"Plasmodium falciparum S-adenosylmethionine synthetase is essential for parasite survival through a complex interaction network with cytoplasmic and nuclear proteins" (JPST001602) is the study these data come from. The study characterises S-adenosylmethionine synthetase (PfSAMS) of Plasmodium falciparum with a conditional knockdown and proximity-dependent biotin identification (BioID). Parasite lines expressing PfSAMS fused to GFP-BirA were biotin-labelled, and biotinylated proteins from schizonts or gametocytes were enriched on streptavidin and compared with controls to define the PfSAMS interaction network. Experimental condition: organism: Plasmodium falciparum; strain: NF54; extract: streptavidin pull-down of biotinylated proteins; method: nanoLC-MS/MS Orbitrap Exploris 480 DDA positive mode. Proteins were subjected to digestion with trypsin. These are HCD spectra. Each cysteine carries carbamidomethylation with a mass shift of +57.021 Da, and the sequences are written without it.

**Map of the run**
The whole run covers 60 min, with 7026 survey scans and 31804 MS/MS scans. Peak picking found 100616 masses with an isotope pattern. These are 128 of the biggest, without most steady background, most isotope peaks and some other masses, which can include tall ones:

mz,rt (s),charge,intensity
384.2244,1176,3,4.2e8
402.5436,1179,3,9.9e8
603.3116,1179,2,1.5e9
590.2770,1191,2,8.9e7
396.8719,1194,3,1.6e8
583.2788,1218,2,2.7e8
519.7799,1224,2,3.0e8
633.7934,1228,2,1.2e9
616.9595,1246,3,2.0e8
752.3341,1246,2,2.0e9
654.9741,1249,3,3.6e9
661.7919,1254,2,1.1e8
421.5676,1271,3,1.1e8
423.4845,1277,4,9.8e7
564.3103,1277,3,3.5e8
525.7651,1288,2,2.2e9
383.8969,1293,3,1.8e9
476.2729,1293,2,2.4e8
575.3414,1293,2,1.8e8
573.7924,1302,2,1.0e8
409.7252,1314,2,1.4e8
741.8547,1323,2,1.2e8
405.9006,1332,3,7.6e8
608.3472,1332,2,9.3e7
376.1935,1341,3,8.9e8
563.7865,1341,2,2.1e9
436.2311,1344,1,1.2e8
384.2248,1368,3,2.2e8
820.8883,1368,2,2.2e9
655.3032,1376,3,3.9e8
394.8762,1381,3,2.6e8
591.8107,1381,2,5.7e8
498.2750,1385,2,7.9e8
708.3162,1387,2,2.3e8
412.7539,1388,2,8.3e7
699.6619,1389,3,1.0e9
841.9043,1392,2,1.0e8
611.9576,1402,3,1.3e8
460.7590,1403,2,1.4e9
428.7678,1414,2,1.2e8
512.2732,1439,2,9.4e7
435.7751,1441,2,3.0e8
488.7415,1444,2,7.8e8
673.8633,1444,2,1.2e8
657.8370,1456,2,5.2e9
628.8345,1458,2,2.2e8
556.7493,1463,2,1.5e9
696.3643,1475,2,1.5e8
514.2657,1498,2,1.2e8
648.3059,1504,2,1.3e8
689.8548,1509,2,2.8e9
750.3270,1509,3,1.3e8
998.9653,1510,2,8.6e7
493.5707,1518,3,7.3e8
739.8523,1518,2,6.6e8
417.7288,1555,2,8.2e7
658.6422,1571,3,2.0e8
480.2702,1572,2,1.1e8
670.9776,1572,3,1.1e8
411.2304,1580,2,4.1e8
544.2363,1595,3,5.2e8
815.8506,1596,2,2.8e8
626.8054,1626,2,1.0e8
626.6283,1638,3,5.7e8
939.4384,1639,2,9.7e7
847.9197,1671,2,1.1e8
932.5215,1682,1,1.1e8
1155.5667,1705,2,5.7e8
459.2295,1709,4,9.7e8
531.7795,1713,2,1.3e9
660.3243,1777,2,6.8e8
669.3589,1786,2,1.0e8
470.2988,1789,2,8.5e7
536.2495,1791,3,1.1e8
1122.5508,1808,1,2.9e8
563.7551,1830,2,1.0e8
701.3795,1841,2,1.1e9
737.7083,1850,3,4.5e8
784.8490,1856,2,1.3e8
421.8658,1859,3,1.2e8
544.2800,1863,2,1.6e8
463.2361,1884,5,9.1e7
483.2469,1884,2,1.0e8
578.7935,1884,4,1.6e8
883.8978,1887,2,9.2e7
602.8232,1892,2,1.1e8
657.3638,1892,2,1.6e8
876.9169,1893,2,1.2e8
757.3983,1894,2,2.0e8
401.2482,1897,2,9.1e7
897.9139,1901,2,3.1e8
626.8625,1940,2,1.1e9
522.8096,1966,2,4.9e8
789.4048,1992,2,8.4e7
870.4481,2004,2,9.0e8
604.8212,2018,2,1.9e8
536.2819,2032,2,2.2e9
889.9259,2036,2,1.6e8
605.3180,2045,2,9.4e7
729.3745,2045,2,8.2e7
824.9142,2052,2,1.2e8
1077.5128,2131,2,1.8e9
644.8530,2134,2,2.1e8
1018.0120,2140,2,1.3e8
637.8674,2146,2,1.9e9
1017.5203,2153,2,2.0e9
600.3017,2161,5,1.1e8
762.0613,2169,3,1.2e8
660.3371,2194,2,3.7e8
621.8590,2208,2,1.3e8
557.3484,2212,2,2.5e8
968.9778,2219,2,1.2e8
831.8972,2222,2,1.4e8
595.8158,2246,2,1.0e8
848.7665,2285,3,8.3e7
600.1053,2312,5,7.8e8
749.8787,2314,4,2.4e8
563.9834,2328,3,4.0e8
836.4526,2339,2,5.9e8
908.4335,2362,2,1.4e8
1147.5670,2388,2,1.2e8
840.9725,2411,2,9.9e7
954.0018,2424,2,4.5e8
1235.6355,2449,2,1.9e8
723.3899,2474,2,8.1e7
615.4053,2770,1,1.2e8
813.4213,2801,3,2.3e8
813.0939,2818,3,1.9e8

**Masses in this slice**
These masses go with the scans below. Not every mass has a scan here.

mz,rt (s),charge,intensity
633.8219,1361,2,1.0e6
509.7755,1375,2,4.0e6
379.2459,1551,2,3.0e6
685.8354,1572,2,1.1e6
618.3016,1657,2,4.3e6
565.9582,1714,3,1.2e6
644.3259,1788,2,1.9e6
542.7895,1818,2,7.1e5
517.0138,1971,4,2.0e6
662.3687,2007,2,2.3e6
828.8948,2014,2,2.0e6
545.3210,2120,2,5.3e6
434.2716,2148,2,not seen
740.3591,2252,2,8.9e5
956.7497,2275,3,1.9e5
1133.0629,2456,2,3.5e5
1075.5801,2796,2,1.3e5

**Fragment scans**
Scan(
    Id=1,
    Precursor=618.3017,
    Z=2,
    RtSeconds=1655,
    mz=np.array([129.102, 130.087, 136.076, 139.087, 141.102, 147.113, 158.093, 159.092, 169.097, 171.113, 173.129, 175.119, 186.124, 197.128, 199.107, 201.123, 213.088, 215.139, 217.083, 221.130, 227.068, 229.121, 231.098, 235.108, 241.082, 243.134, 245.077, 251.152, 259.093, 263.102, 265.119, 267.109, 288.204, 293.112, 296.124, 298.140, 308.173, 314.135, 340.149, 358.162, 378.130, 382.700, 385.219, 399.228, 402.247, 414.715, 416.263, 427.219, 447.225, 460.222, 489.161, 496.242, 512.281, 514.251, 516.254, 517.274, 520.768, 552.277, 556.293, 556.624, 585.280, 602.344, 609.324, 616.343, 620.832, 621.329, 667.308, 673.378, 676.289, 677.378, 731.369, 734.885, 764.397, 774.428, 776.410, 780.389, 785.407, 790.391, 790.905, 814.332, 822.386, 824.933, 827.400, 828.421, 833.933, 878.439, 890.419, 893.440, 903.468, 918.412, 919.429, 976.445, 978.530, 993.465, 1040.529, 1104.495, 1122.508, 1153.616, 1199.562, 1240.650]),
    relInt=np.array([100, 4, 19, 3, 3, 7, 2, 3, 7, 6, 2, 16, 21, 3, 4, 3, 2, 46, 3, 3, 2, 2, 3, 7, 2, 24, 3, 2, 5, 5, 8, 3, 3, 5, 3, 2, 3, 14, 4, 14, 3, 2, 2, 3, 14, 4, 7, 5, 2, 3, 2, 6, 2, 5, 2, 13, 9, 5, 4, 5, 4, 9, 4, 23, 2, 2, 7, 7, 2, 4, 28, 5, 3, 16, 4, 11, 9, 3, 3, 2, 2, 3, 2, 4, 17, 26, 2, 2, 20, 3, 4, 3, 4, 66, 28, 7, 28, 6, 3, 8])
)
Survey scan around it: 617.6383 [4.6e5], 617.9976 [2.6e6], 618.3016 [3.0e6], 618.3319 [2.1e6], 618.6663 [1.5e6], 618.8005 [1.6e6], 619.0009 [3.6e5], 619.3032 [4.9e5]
Interpreted peaks: 175.119 -> y1 +R | 288.204 -> y2 +I | 402.247 -> y3 +N | 517.274 -> y4 +D | 616.343 -> y5 +V | 731.369 -> y6 +D | 878.439 -> y7 +F | 993.465 -> y8 +D | 1122.508 -> y9 +E | 243.134 -> b2 +IE | 358.162 -> b3 +D | 158.093 -> y1-NH3 | 385.219 -> y3-NH3 | 976.445 -> y8-NH3 | 1104.495 -> y9-H2O | 340.149 -> b3-H2O | 215.139 -> a2 | 378.130 -> int DFD
Top candidate: IEDFDVDNIR [0.99]
Probable second peptide in the scan: GKPTDLSIHETAWGLAR, charge 3, m/z 618.00; its peaks: 186.124 -> b2 | 416.263 -> y4 | 602.344 -> y5 | 673.378 -> y6 | 774.428 -> y7 | 903.468 -> y8 | 1040.529 -> y9 | 1153.616 -> y10 | 1240.650 -> y11

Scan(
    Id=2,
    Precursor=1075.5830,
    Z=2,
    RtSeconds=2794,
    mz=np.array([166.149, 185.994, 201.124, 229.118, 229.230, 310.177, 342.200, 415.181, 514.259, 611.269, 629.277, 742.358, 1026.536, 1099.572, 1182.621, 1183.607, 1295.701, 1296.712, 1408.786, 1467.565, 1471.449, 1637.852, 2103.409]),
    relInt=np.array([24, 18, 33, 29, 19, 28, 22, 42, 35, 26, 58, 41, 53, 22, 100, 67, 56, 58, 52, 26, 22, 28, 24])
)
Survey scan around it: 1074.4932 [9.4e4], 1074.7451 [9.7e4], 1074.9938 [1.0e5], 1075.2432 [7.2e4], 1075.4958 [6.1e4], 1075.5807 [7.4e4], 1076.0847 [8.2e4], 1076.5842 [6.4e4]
Interpreted peaks: 310.177 -> y2 +YK | 1026.536 -> y9 | 1182.621 -> y11 +GV | 1295.701 -> y12 +L | 1408.786 -> y13 +I | 229.118 -> b2 +DL | 415.181 -> b4 +EG | 514.259 -> b5 +V | 629.277 -> b6 +D | 742.358 -> b7 +I | 611.269 -> b6-H2O | 201.124 -> a2 | 342.200 -> int DII | 1296.712 -> y12 isotope
Top candidate: DLEGVDIILGVCSSGLLVYK [0.90]

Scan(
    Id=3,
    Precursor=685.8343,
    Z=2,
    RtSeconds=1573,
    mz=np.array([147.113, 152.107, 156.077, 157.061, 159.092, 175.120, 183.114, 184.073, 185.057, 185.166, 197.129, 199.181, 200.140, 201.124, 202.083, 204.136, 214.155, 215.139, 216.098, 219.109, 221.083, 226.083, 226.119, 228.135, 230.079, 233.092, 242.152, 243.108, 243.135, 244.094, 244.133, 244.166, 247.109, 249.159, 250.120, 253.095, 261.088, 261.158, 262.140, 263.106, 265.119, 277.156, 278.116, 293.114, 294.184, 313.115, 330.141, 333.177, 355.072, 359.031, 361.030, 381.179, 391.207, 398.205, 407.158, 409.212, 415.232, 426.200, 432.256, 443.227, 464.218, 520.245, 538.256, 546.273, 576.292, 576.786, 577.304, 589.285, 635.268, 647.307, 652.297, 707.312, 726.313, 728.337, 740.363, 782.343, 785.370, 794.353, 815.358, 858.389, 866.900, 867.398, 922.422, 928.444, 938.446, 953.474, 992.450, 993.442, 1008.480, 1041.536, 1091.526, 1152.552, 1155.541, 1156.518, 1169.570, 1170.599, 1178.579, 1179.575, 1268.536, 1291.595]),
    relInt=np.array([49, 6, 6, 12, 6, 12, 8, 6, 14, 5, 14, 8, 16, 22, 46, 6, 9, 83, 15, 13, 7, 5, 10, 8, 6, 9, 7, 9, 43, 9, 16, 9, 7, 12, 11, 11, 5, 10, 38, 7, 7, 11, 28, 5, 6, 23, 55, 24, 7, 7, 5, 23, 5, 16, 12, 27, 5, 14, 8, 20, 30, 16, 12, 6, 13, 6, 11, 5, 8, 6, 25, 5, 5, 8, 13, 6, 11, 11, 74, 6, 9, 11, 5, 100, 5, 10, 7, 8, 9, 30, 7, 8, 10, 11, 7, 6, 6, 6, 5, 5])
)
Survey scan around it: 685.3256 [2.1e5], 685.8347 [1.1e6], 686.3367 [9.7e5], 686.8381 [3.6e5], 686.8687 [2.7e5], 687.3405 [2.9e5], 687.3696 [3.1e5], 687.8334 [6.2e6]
Interpreted peaks: 147.113 -> y1 +K | 262.140 -> y2 +D | 409.212 -> y3 +F | 538.256 -> y4 +E | 652.297 -> y5 +N | 815.358 -> y6 +Y | 928.444 -> y7 +I | 1041.536 -> y8 +I | 202.083 -> b2 +SN | 330.141 -> b3 +Q | 443.227 -> b4 +I | 244.133 -> y2-H2O | 520.245 -> y4-H2O | 635.268 -> y5-NH3 | 1152.552 -> y9-NH3 | 576.292 -> y9-H2O 2+ | 576.786 -> y9-NH3 2+ | 184.073 -> b2-H2O | 185.057 -> b2-NH3 | 313.115 -> b3-NH3 | 426.200 -> b4-NH3 | 1091.526 -> b9-H2O | 415.232 -> a4 | 214.155 -> int QI-CO | 226.083 -> int NE-H2O | 242.152 -> int QI | 243.108 -> int NQ | 244.094 -> int NE | 249.159 -> int IY-CO | 250.120 -> int YN-CO | 263.106 -> int FD | 277.156 -> int IY | 278.116 -> int YN | 407.158 -> int YNE
Top candidate: SNQIIYNEFDK [0.99]
Probable second peptide in the scan: NTFTLSCDGSLR, charge 2, m/z 685.82; its peaks: 175.120 -> y1 | 216.098 -> b2 | 432.256 -> y4 | 464.218 -> b4 | 707.312 -> y6 | 794.353 -> y7 | 1008.480 -> y9

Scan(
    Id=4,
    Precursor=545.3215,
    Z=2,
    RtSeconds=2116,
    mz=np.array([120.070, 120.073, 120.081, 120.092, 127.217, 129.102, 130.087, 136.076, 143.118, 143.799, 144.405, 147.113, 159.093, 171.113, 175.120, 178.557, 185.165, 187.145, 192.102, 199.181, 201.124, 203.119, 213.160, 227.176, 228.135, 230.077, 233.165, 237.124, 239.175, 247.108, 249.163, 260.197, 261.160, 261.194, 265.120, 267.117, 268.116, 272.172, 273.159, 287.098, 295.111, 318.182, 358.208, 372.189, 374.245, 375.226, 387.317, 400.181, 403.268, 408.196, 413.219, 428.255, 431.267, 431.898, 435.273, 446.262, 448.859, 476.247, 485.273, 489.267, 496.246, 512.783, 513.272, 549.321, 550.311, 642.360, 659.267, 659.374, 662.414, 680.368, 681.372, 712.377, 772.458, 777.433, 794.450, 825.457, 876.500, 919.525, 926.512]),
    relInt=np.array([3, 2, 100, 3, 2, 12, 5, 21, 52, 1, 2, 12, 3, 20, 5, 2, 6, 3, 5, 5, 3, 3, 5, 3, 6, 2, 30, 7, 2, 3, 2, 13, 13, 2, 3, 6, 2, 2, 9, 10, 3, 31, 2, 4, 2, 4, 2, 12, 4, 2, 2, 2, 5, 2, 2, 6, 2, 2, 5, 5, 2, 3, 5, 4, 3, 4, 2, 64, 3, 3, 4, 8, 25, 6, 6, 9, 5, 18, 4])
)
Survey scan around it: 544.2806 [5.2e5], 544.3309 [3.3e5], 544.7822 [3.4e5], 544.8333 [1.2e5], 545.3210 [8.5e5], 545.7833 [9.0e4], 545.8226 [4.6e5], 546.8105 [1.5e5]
Interpreted peaks: 147.113 -> y1 +K | 260.197 -> y2 +L | 375.226 -> y3 +D | 489.267 -> y4 +N | 659.374 -> y6 +IG | 772.458 -> y7 +I | 919.525 -> y8 +F | 171.113 -> b2 +GI | 318.182 -> b3 +F | 431.267 -> b4 +I | 129.102 -> y1-H2O | 130.087 -> y1-NH3 | 143.118 -> a2 | 403.268 -> a4 | 199.181 -> int II-CO | 227.176 -> int II | 230.077 -> int ND | 233.165 -> int IF-CO | 261.160 -> int IF | 287.098 -> int GND | 374.245 -> int IFI | 400.181 -> int IGND | 120.081 -> immonium F
Top candidate: GIFIIGNDLK [0.99]

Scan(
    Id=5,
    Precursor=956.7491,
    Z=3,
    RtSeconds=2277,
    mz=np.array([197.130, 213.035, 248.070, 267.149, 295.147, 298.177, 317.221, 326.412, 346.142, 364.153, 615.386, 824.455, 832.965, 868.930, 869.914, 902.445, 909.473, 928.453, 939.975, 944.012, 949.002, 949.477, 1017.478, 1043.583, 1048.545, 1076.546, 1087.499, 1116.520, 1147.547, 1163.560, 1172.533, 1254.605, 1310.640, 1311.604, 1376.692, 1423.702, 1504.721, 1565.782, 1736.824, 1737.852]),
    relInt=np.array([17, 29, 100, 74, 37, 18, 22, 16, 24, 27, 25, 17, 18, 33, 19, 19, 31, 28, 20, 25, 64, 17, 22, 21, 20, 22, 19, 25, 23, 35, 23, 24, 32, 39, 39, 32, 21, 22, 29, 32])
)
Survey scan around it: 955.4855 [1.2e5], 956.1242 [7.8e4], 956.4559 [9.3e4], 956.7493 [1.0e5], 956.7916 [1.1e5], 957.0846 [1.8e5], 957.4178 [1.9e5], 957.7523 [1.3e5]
Interpreted peaks: 317.221 -> y3 +AVK | 615.386 -> y6 +LGQ | 1048.545 -> y10 | 1163.560 -> y11 +D | 1310.640 -> y12 +F | 1423.702 -> y13 +L | 902.445 -> y16 2+ +NEH | 1172.533 -> y20 2+ | 248.070 -> b2 +SC
Top candidate: SCNYDDFYNEHLFDNFGDLGQAVK [0.90]

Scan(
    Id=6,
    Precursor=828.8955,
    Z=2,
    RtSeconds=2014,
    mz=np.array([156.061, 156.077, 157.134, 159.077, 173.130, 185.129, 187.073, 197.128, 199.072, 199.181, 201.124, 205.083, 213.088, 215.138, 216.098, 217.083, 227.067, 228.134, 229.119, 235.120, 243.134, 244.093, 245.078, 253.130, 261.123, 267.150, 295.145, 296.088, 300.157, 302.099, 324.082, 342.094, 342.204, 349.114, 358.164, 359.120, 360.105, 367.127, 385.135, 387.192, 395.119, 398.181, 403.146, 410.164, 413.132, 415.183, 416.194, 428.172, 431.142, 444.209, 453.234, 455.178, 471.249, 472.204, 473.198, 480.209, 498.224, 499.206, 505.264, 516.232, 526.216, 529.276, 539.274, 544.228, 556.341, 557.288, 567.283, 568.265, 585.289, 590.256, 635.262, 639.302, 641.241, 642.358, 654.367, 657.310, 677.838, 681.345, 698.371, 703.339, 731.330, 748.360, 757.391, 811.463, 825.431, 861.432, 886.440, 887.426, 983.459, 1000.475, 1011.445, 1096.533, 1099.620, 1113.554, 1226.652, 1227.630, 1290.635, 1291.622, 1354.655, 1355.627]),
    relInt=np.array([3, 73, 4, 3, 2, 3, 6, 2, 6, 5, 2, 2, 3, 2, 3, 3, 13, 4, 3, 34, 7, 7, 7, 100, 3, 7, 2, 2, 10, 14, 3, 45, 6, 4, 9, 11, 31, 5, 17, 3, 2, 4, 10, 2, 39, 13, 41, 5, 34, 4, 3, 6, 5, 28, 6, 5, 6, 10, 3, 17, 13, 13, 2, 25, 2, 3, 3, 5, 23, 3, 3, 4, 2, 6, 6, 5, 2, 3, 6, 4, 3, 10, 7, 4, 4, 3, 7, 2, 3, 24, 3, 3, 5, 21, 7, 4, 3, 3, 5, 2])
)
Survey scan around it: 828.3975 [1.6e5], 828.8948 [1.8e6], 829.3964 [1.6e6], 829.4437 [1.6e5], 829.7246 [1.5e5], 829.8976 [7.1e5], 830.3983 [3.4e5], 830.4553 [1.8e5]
Interpreted peaks: no assignments
Top candidate: no reliable match

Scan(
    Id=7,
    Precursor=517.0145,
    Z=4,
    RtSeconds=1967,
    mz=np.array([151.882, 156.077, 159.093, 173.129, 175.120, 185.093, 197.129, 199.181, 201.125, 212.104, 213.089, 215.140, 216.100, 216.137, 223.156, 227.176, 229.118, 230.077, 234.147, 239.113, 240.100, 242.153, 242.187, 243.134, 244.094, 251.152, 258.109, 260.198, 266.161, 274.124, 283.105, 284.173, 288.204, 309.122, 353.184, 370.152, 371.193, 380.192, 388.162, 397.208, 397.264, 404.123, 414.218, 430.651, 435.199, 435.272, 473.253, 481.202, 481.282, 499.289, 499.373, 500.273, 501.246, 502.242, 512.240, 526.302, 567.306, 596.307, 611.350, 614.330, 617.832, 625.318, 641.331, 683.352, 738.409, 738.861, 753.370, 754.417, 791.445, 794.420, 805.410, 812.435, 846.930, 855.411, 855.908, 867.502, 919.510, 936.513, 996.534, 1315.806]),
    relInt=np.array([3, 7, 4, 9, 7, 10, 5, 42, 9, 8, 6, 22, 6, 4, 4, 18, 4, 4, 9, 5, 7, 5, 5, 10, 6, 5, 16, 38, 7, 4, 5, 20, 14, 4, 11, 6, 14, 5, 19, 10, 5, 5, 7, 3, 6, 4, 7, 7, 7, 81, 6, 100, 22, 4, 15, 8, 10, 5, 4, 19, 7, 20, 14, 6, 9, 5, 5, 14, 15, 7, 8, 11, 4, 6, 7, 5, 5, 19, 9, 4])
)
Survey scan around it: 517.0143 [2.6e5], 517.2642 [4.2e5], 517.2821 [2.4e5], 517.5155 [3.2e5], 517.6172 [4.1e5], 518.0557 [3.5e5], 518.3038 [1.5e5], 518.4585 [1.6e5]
Interpreted peaks: 284.173 -> y2 +HK | 397.264 -> y3 +I | 526.302 -> y4 +E | 641.331 -> y5 +D | 754.417 -> y6 +L | 867.502 -> y7 +I | 996.534 -> y8 +E | 567.306 -> y9 2+ +H | 617.832 -> y10 2+ +T | 683.352 -> y11 2+ +M | 855.411 -> y14 2+ +TNE | 227.176 -> b2 +IL | 266.161 -> y2-H2O | 738.861 -> y12-H2O 2+ | 199.181 -> a2 | 855.908 -> y14 2+ isotope
Top candidate: ILETNEMTHEILDEIHK [0.99]

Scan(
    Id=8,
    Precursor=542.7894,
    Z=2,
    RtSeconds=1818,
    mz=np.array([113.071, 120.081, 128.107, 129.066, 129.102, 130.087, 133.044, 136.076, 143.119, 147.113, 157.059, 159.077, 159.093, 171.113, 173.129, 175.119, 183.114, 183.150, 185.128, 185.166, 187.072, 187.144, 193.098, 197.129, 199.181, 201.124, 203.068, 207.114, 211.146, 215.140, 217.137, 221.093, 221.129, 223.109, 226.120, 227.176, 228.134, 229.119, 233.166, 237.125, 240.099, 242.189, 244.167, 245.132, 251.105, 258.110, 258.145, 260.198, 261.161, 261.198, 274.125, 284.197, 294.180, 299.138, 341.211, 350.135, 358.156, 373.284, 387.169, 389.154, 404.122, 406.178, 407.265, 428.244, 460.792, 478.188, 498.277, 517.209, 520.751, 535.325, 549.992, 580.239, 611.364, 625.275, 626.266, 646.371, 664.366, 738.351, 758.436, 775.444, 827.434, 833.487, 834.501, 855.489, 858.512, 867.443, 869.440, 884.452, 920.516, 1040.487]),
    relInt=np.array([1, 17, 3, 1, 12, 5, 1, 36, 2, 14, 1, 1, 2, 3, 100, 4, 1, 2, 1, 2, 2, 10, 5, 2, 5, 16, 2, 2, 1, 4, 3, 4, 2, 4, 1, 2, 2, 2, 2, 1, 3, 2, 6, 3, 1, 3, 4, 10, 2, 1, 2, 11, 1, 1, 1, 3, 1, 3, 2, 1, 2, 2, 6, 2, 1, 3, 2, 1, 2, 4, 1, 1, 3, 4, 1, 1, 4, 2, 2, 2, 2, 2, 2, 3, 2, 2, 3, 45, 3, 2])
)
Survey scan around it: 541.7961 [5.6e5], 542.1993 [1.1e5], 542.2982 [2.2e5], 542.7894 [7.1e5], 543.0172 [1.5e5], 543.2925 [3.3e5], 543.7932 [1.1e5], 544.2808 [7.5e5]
Interpreted peaks: 147.113 -> y1 +K | 260.198 -> y2 +I | 407.265 -> y3 +F | 535.325 -> y4 +Q | 664.366 -> y5 +E | 827.434 -> y6 +Y | 258.145 -> b2 +EK | 129.102 -> y1-H2O | 130.087 -> y1-NH3 | 242.189 -> y2-H2O | 120.081 -> immonium F | 136.076 -> immonium Y
Top candidate: EKYEQFIK [0.90]

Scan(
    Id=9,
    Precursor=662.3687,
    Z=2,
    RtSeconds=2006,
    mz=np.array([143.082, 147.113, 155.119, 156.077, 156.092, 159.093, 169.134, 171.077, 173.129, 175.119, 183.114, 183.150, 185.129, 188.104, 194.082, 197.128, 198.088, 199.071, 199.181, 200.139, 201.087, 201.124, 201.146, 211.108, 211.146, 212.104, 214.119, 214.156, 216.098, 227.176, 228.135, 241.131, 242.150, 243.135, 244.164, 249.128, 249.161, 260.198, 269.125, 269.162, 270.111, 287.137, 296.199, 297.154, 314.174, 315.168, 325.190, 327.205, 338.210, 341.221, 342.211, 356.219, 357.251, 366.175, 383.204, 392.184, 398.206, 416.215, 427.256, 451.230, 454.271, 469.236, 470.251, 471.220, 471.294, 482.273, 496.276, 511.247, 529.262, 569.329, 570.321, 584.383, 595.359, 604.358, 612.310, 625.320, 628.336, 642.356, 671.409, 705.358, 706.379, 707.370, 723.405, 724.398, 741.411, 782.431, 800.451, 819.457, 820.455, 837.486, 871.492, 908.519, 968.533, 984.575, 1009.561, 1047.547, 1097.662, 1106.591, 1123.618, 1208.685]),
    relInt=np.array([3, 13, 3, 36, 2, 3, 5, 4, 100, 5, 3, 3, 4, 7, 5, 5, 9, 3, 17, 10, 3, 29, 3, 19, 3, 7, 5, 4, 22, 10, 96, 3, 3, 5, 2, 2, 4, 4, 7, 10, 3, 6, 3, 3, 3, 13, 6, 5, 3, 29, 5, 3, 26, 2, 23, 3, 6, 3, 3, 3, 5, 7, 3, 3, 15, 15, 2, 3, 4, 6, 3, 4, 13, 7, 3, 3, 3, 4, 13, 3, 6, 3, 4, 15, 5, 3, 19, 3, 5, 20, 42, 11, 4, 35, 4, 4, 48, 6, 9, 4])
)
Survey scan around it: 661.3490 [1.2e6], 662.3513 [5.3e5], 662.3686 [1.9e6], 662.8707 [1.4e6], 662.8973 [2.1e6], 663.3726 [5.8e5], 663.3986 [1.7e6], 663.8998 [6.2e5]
Interpreted peaks: 156.077 -> y1 +H | 269.162 -> y2 +L | 383.204 -> y3 +N | 482.273 -> y4 +V | 595.359 -> y5 +I | 724.398 -> y6 +E | 837.486 -> y7 +L | 908.519 -> y8 +A | 1009.561 -> y9 +T | 1123.618 -> y10 +N | 201.124 -> b2 +TV | 315.168 -> b3 +N | 416.215 -> b4 +T | 366.175 -> y3-NH3 | 706.379 -> y6-H2O | 707.370 -> y6-NH3 | 820.455 -> y7-NH3 | 496.276 -> y9-H2O 2+ | 1106.591 -> y10-NH3 | 183.114 -> b2-H2O | 297.154 -> b3-H2O | 398.206 -> b4-H2O | 469.236 -> b5-H2O | 173.129 -> a2 | 269.125 -> int NTA-H2O | 287.137 -> int NTA | 314.174 -> int ALE | 327.205 -> int IVN | 338.210 -> int LEI-H2O | 356.219 -> int LEI | 427.256 -> int ALEI
Top candidate: TVNTALEIVNLH [0.99]

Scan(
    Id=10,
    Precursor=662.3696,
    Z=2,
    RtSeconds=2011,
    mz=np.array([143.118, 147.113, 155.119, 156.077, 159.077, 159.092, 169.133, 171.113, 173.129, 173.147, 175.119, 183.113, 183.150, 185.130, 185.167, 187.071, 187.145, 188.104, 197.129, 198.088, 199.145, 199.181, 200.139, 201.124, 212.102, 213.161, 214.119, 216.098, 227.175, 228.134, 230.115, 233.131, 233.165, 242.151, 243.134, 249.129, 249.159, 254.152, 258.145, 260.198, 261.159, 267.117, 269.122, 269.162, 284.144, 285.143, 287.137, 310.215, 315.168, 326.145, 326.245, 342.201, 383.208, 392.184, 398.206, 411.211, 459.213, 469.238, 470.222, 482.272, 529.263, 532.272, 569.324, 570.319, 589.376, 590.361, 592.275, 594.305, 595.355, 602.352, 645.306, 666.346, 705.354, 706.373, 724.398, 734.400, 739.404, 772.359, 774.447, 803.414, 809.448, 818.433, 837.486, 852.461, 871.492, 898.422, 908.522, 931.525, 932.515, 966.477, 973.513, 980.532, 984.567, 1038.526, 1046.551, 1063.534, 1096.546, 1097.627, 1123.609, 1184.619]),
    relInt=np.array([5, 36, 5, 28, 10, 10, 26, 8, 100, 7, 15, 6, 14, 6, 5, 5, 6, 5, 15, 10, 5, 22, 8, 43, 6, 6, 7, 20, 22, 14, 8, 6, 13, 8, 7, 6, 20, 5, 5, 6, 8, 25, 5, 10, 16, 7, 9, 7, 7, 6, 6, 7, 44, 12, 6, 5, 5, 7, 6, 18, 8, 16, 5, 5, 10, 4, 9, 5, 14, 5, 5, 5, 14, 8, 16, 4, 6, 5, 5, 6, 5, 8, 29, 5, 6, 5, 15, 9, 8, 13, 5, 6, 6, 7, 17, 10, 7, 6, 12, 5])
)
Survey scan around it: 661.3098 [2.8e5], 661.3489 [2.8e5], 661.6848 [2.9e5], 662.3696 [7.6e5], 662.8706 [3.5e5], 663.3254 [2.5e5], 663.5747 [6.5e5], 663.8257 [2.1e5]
Same precursor as scan 9 and at about the same time. The peaks in common include scan 9's y2, y3, y4, y5, y6, y7, y8 and y10.
Interpreted peaks: 156.077 -> y1 +H | 269.162 -> y2 +L | 383.208 -> y3 +N | 482.272 -> y4 +V | 595.355 -> y5 +I | 724.398 -> y6 +E | 837.486 -> y7 +L | 908.522 -> y8 +A | 1123.609 -> y10 +NT | 201.124 -> b2 +TV | 315.168 -> b3 +N | 183.113 -> b2-H2O | 398.206 -> b4-H2O | 469.238 -> b5-H2O | 470.222 -> b5-NH3 | 173.129 -> a2 | 287.137 -> int NTA | 342.201 -> int EIV
Top candidate: TVNTALEIVNLH [0.99]

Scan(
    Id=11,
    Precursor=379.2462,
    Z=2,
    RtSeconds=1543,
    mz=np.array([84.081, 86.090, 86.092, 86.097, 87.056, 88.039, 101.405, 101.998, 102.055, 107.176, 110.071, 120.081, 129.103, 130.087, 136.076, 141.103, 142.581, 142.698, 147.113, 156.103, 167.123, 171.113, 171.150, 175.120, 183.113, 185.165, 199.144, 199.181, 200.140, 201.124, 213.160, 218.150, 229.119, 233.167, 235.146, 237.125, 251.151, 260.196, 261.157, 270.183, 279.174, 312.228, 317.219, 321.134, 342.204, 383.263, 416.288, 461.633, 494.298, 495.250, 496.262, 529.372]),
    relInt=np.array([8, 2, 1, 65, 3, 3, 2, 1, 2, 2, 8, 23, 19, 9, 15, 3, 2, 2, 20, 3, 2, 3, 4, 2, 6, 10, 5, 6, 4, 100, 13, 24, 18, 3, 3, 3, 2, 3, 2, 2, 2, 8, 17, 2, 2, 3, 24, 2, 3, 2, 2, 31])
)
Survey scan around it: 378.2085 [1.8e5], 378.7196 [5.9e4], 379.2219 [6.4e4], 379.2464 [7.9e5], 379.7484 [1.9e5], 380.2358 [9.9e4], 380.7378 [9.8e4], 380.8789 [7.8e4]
Interpreted peaks: 147.113 -> y1 +K | 218.150 -> y2 +A | 317.219 -> y3 +V | 416.288 -> y4 +V | 529.372 -> y5 +I | 229.119 -> b2 +DL | 342.204 -> b3 +I | 129.103 -> y1-H2O | 130.087 -> y1-NH3 | 200.140 -> y2-H2O | 88.039 -> a1 | 201.124 -> a2 | 171.113 -> int VA | 171.150 -> int VV-CO | 185.165 -> int IV-CO | 199.144 -> int VV | 213.160 -> int IV | 270.183 -> int VVA | 312.228 -> int IVV | 383.263 -> int IVVA | 84.081 -> immonium K-NH3 | 86.097 -> immonium L/I
Top candidate: DLIVVAK [0.95]

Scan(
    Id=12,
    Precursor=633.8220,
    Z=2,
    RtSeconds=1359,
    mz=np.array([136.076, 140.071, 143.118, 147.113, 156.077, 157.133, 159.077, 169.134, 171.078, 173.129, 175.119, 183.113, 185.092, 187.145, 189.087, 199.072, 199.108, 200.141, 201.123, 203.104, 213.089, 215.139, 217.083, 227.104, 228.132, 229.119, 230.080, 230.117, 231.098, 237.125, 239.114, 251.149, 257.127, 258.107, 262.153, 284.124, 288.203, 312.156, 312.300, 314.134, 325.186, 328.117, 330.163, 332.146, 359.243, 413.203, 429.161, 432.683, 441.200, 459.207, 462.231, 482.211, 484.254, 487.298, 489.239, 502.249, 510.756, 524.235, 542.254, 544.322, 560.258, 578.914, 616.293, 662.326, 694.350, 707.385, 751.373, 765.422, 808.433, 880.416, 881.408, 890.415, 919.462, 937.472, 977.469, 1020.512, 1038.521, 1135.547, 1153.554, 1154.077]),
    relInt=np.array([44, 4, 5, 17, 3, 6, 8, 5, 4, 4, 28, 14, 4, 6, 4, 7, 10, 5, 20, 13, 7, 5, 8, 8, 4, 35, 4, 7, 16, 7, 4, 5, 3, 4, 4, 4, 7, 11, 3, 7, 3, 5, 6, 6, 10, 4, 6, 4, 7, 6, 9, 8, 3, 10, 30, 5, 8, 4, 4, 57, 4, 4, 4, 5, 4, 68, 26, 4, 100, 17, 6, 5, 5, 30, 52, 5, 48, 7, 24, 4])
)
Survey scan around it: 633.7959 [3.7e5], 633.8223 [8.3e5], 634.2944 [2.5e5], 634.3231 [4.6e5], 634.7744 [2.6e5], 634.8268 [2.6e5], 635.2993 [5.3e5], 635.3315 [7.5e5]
Interpreted peaks: 175.119 -> y1 +R | 288.203 -> y2 +L | 359.243 -> y3 +A | 487.298 -> y4 +Q | 544.322 -> y5 +G | 707.385 -> y6 +Y | 808.433 -> y7 +T | 937.472 -> y8 +E | 1038.521 -> y9 +T | 1153.554 -> y10 +D | 229.119 -> b2 +LD | 330.163 -> b3 +T | 459.207 -> b4 +E | 560.258 -> b5 +T | 919.462 -> y8-H2O | 1020.512 -> y9-H2O | 510.756 -> y9-H2O 2+ | 1135.547 -> y10-H2O | 312.156 -> b3-H2O | 441.200 -> b4-H2O | 542.254 -> b5-H2O | 201.123 -> a2 | 189.087 -> int DT-CO | 199.072 -> int DT-H2O | 203.104 -> int TE-CO | 213.089 -> int TE-H2O | 217.083 -> int DT | 231.098 -> int TE | 257.127 -> int GQA | 314.134 -> int TET-H2O | 332.146 -> int TET | 136.076 -> immonium Y
Top candidate: LDTETYGQALR [0.99]

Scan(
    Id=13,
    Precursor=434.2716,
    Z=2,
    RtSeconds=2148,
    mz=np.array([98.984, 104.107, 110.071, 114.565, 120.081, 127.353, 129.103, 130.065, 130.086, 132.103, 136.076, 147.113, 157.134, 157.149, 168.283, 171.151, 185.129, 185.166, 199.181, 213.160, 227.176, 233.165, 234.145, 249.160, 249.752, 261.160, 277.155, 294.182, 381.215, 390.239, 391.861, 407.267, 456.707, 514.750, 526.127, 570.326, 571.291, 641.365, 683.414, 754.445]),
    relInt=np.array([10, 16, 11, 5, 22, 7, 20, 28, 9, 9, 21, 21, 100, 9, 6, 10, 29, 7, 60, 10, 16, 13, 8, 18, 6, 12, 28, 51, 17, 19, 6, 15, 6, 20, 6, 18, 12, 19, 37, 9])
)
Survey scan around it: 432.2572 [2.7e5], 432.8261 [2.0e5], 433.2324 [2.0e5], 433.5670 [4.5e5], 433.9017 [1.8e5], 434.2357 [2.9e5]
Interpreted peaks: 147.113 -> y1 +K | 294.182 -> y2 +F | 407.267 -> y3 +I | 570.326 -> y4 +Y | 683.414 -> y5 +L | 185.129 -> b2 +AL | 129.103 -> y1-H2O | 130.086 -> y1-NH3 | 277.155 -> y2-NH3 | 390.239 -> y3-NH3 | 157.134 -> a2 | 199.181 -> int LL-CO | 227.176 -> int LL | 233.165 -> int IF-CO | 261.160 -> int IF | 120.081 -> immonium F | 136.076 -> immonium Y
Top candidate: ALLYIFK [0.90]

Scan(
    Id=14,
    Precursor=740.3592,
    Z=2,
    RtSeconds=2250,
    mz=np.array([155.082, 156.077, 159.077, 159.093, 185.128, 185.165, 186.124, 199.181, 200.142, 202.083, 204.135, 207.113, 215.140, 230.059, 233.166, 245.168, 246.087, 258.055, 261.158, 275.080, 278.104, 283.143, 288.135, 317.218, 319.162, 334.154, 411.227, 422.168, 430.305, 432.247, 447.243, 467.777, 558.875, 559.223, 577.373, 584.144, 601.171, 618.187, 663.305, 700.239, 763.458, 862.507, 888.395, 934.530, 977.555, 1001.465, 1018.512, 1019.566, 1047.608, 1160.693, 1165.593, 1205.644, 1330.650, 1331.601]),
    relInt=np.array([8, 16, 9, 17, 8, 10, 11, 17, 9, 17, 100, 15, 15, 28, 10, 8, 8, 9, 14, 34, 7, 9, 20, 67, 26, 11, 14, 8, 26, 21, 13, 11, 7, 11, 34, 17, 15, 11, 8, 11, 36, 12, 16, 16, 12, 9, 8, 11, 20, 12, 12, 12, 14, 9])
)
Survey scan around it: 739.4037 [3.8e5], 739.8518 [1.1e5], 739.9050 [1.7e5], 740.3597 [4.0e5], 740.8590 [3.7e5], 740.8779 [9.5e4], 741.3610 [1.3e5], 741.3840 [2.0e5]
Interpreted peaks: 204.135 -> y2 +GK | 317.218 -> y3 +L | 430.305 -> y4 +I | 577.373 -> y5 +F | 763.458 -> y6 +W | 862.507 -> y7 +V | 977.555 -> y8 +D | 1205.644 -> y10 +NN | 275.080 -> b2 +CN | 618.187 -> b5 +NND | 186.124 -> y2-H2O | 258.055 -> b2-NH3 | 601.171 -> b5-NH3 | 700.239 -> b6-NH3 | 334.154 -> int WF | 447.243 -> int WFI | 159.093 -> immonium W
Top candidate: CNNNDVWFILGK [0.99]

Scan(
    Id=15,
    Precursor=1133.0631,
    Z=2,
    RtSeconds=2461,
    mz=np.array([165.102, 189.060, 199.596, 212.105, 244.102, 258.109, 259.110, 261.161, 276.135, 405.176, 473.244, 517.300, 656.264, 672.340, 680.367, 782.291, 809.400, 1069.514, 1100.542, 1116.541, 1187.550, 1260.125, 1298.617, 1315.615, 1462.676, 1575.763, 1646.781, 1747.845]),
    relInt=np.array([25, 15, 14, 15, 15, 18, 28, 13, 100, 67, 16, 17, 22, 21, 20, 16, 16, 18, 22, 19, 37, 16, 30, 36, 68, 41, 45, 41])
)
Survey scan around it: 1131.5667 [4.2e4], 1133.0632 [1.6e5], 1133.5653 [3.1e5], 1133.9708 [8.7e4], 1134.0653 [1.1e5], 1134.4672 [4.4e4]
Interpreted peaks: 517.300 -> y4 | 680.367 -> y5 +Y | 809.400 -> y6 +E | 1100.542 -> y8 +YQ | 1187.550 -> y9 +S | 1315.615 -> y10 +Q | 1462.676 -> y11 +F | 1575.763 -> y12 +L | 1646.781 -> y13 +A | 1747.845 -> y14 +T | 276.135 -> b2 +FQ | 405.176 -> b3 +E | 259.110 -> b2-NH3 | 672.340 -> b6-H2O | 258.109 -> int QE | 261.161 -> int LF
Top candidate: FQEITALFQSYQEYEQLK [0.99]

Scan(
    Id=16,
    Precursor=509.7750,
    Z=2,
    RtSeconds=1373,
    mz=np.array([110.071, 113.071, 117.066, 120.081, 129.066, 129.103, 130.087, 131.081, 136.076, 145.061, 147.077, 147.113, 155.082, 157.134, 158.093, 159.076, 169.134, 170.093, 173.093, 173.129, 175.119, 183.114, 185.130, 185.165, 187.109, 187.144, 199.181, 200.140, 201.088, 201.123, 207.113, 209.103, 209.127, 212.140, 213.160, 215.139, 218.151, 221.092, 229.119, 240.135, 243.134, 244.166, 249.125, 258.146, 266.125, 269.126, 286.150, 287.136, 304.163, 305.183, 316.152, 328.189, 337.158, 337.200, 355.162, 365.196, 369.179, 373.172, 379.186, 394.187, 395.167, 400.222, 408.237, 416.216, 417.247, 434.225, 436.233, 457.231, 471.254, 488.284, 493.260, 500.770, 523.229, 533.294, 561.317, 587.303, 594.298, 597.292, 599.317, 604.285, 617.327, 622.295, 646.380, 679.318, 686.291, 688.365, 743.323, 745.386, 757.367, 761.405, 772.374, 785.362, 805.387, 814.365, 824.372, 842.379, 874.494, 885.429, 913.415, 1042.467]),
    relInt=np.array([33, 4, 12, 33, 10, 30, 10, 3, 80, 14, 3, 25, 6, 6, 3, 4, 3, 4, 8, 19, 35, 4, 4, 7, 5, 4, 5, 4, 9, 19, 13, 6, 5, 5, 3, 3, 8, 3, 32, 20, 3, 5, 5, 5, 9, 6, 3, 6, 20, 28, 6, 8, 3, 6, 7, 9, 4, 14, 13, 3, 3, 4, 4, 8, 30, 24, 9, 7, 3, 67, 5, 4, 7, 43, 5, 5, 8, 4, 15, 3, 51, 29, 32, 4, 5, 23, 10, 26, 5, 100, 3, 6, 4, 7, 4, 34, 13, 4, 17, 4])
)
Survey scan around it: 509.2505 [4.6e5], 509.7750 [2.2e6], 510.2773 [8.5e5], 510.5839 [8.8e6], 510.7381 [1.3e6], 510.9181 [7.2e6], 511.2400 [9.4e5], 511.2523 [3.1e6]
Interpreted peaks: 147.113 -> y1 +K | 218.151 -> y2 +A | 305.183 -> y3 +S | 434.225 -> y4 +E | 533.294 -> y5 +V | 646.380 -> y6 +I | 761.405 -> y7 +D | 874.494 -> y8 +I | 145.061 -> b2 +GS | 258.146 -> b3 +I | 373.172 -> b4 +D | 129.103 -> y1-H2O | 130.087 -> y1-NH3 | 200.140 -> y2-H2O | 201.123 -> y2-NH3 | 416.216 -> y4-H2O | 240.135 -> b3-H2O | 355.162 -> b4-H2O | 117.066 -> a2 | 500.770 -> precursor-H2O 2+ | 316.152 -> int SID | 328.189 -> int DIV | 457.231 -> int DIVE
Top candidate: GSIDIVESAK [0.99]

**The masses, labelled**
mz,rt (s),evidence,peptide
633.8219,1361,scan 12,LDTETYGQALR
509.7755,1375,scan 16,GSIDIVESAK
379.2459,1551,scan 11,DLIVVAK
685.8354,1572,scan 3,SNQIIYNEFDK
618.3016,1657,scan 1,IEDFDVDNIR
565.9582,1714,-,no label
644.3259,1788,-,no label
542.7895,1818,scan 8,EKYEQFIK
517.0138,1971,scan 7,ILETNEMTHEILDEIHK
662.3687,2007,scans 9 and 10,TVNTALEIVNLH
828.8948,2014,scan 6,no label
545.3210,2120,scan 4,GIFIIGNDLK
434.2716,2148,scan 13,ALLYIFK
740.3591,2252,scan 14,CNNNDVWFILGK
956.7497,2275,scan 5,SCNYDDFYNEHLFDNFGDLGQAVK
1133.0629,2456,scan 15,FQEITALFQSYQEYEQLK
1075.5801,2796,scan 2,DLEGVDIILGVCSSGLLVYK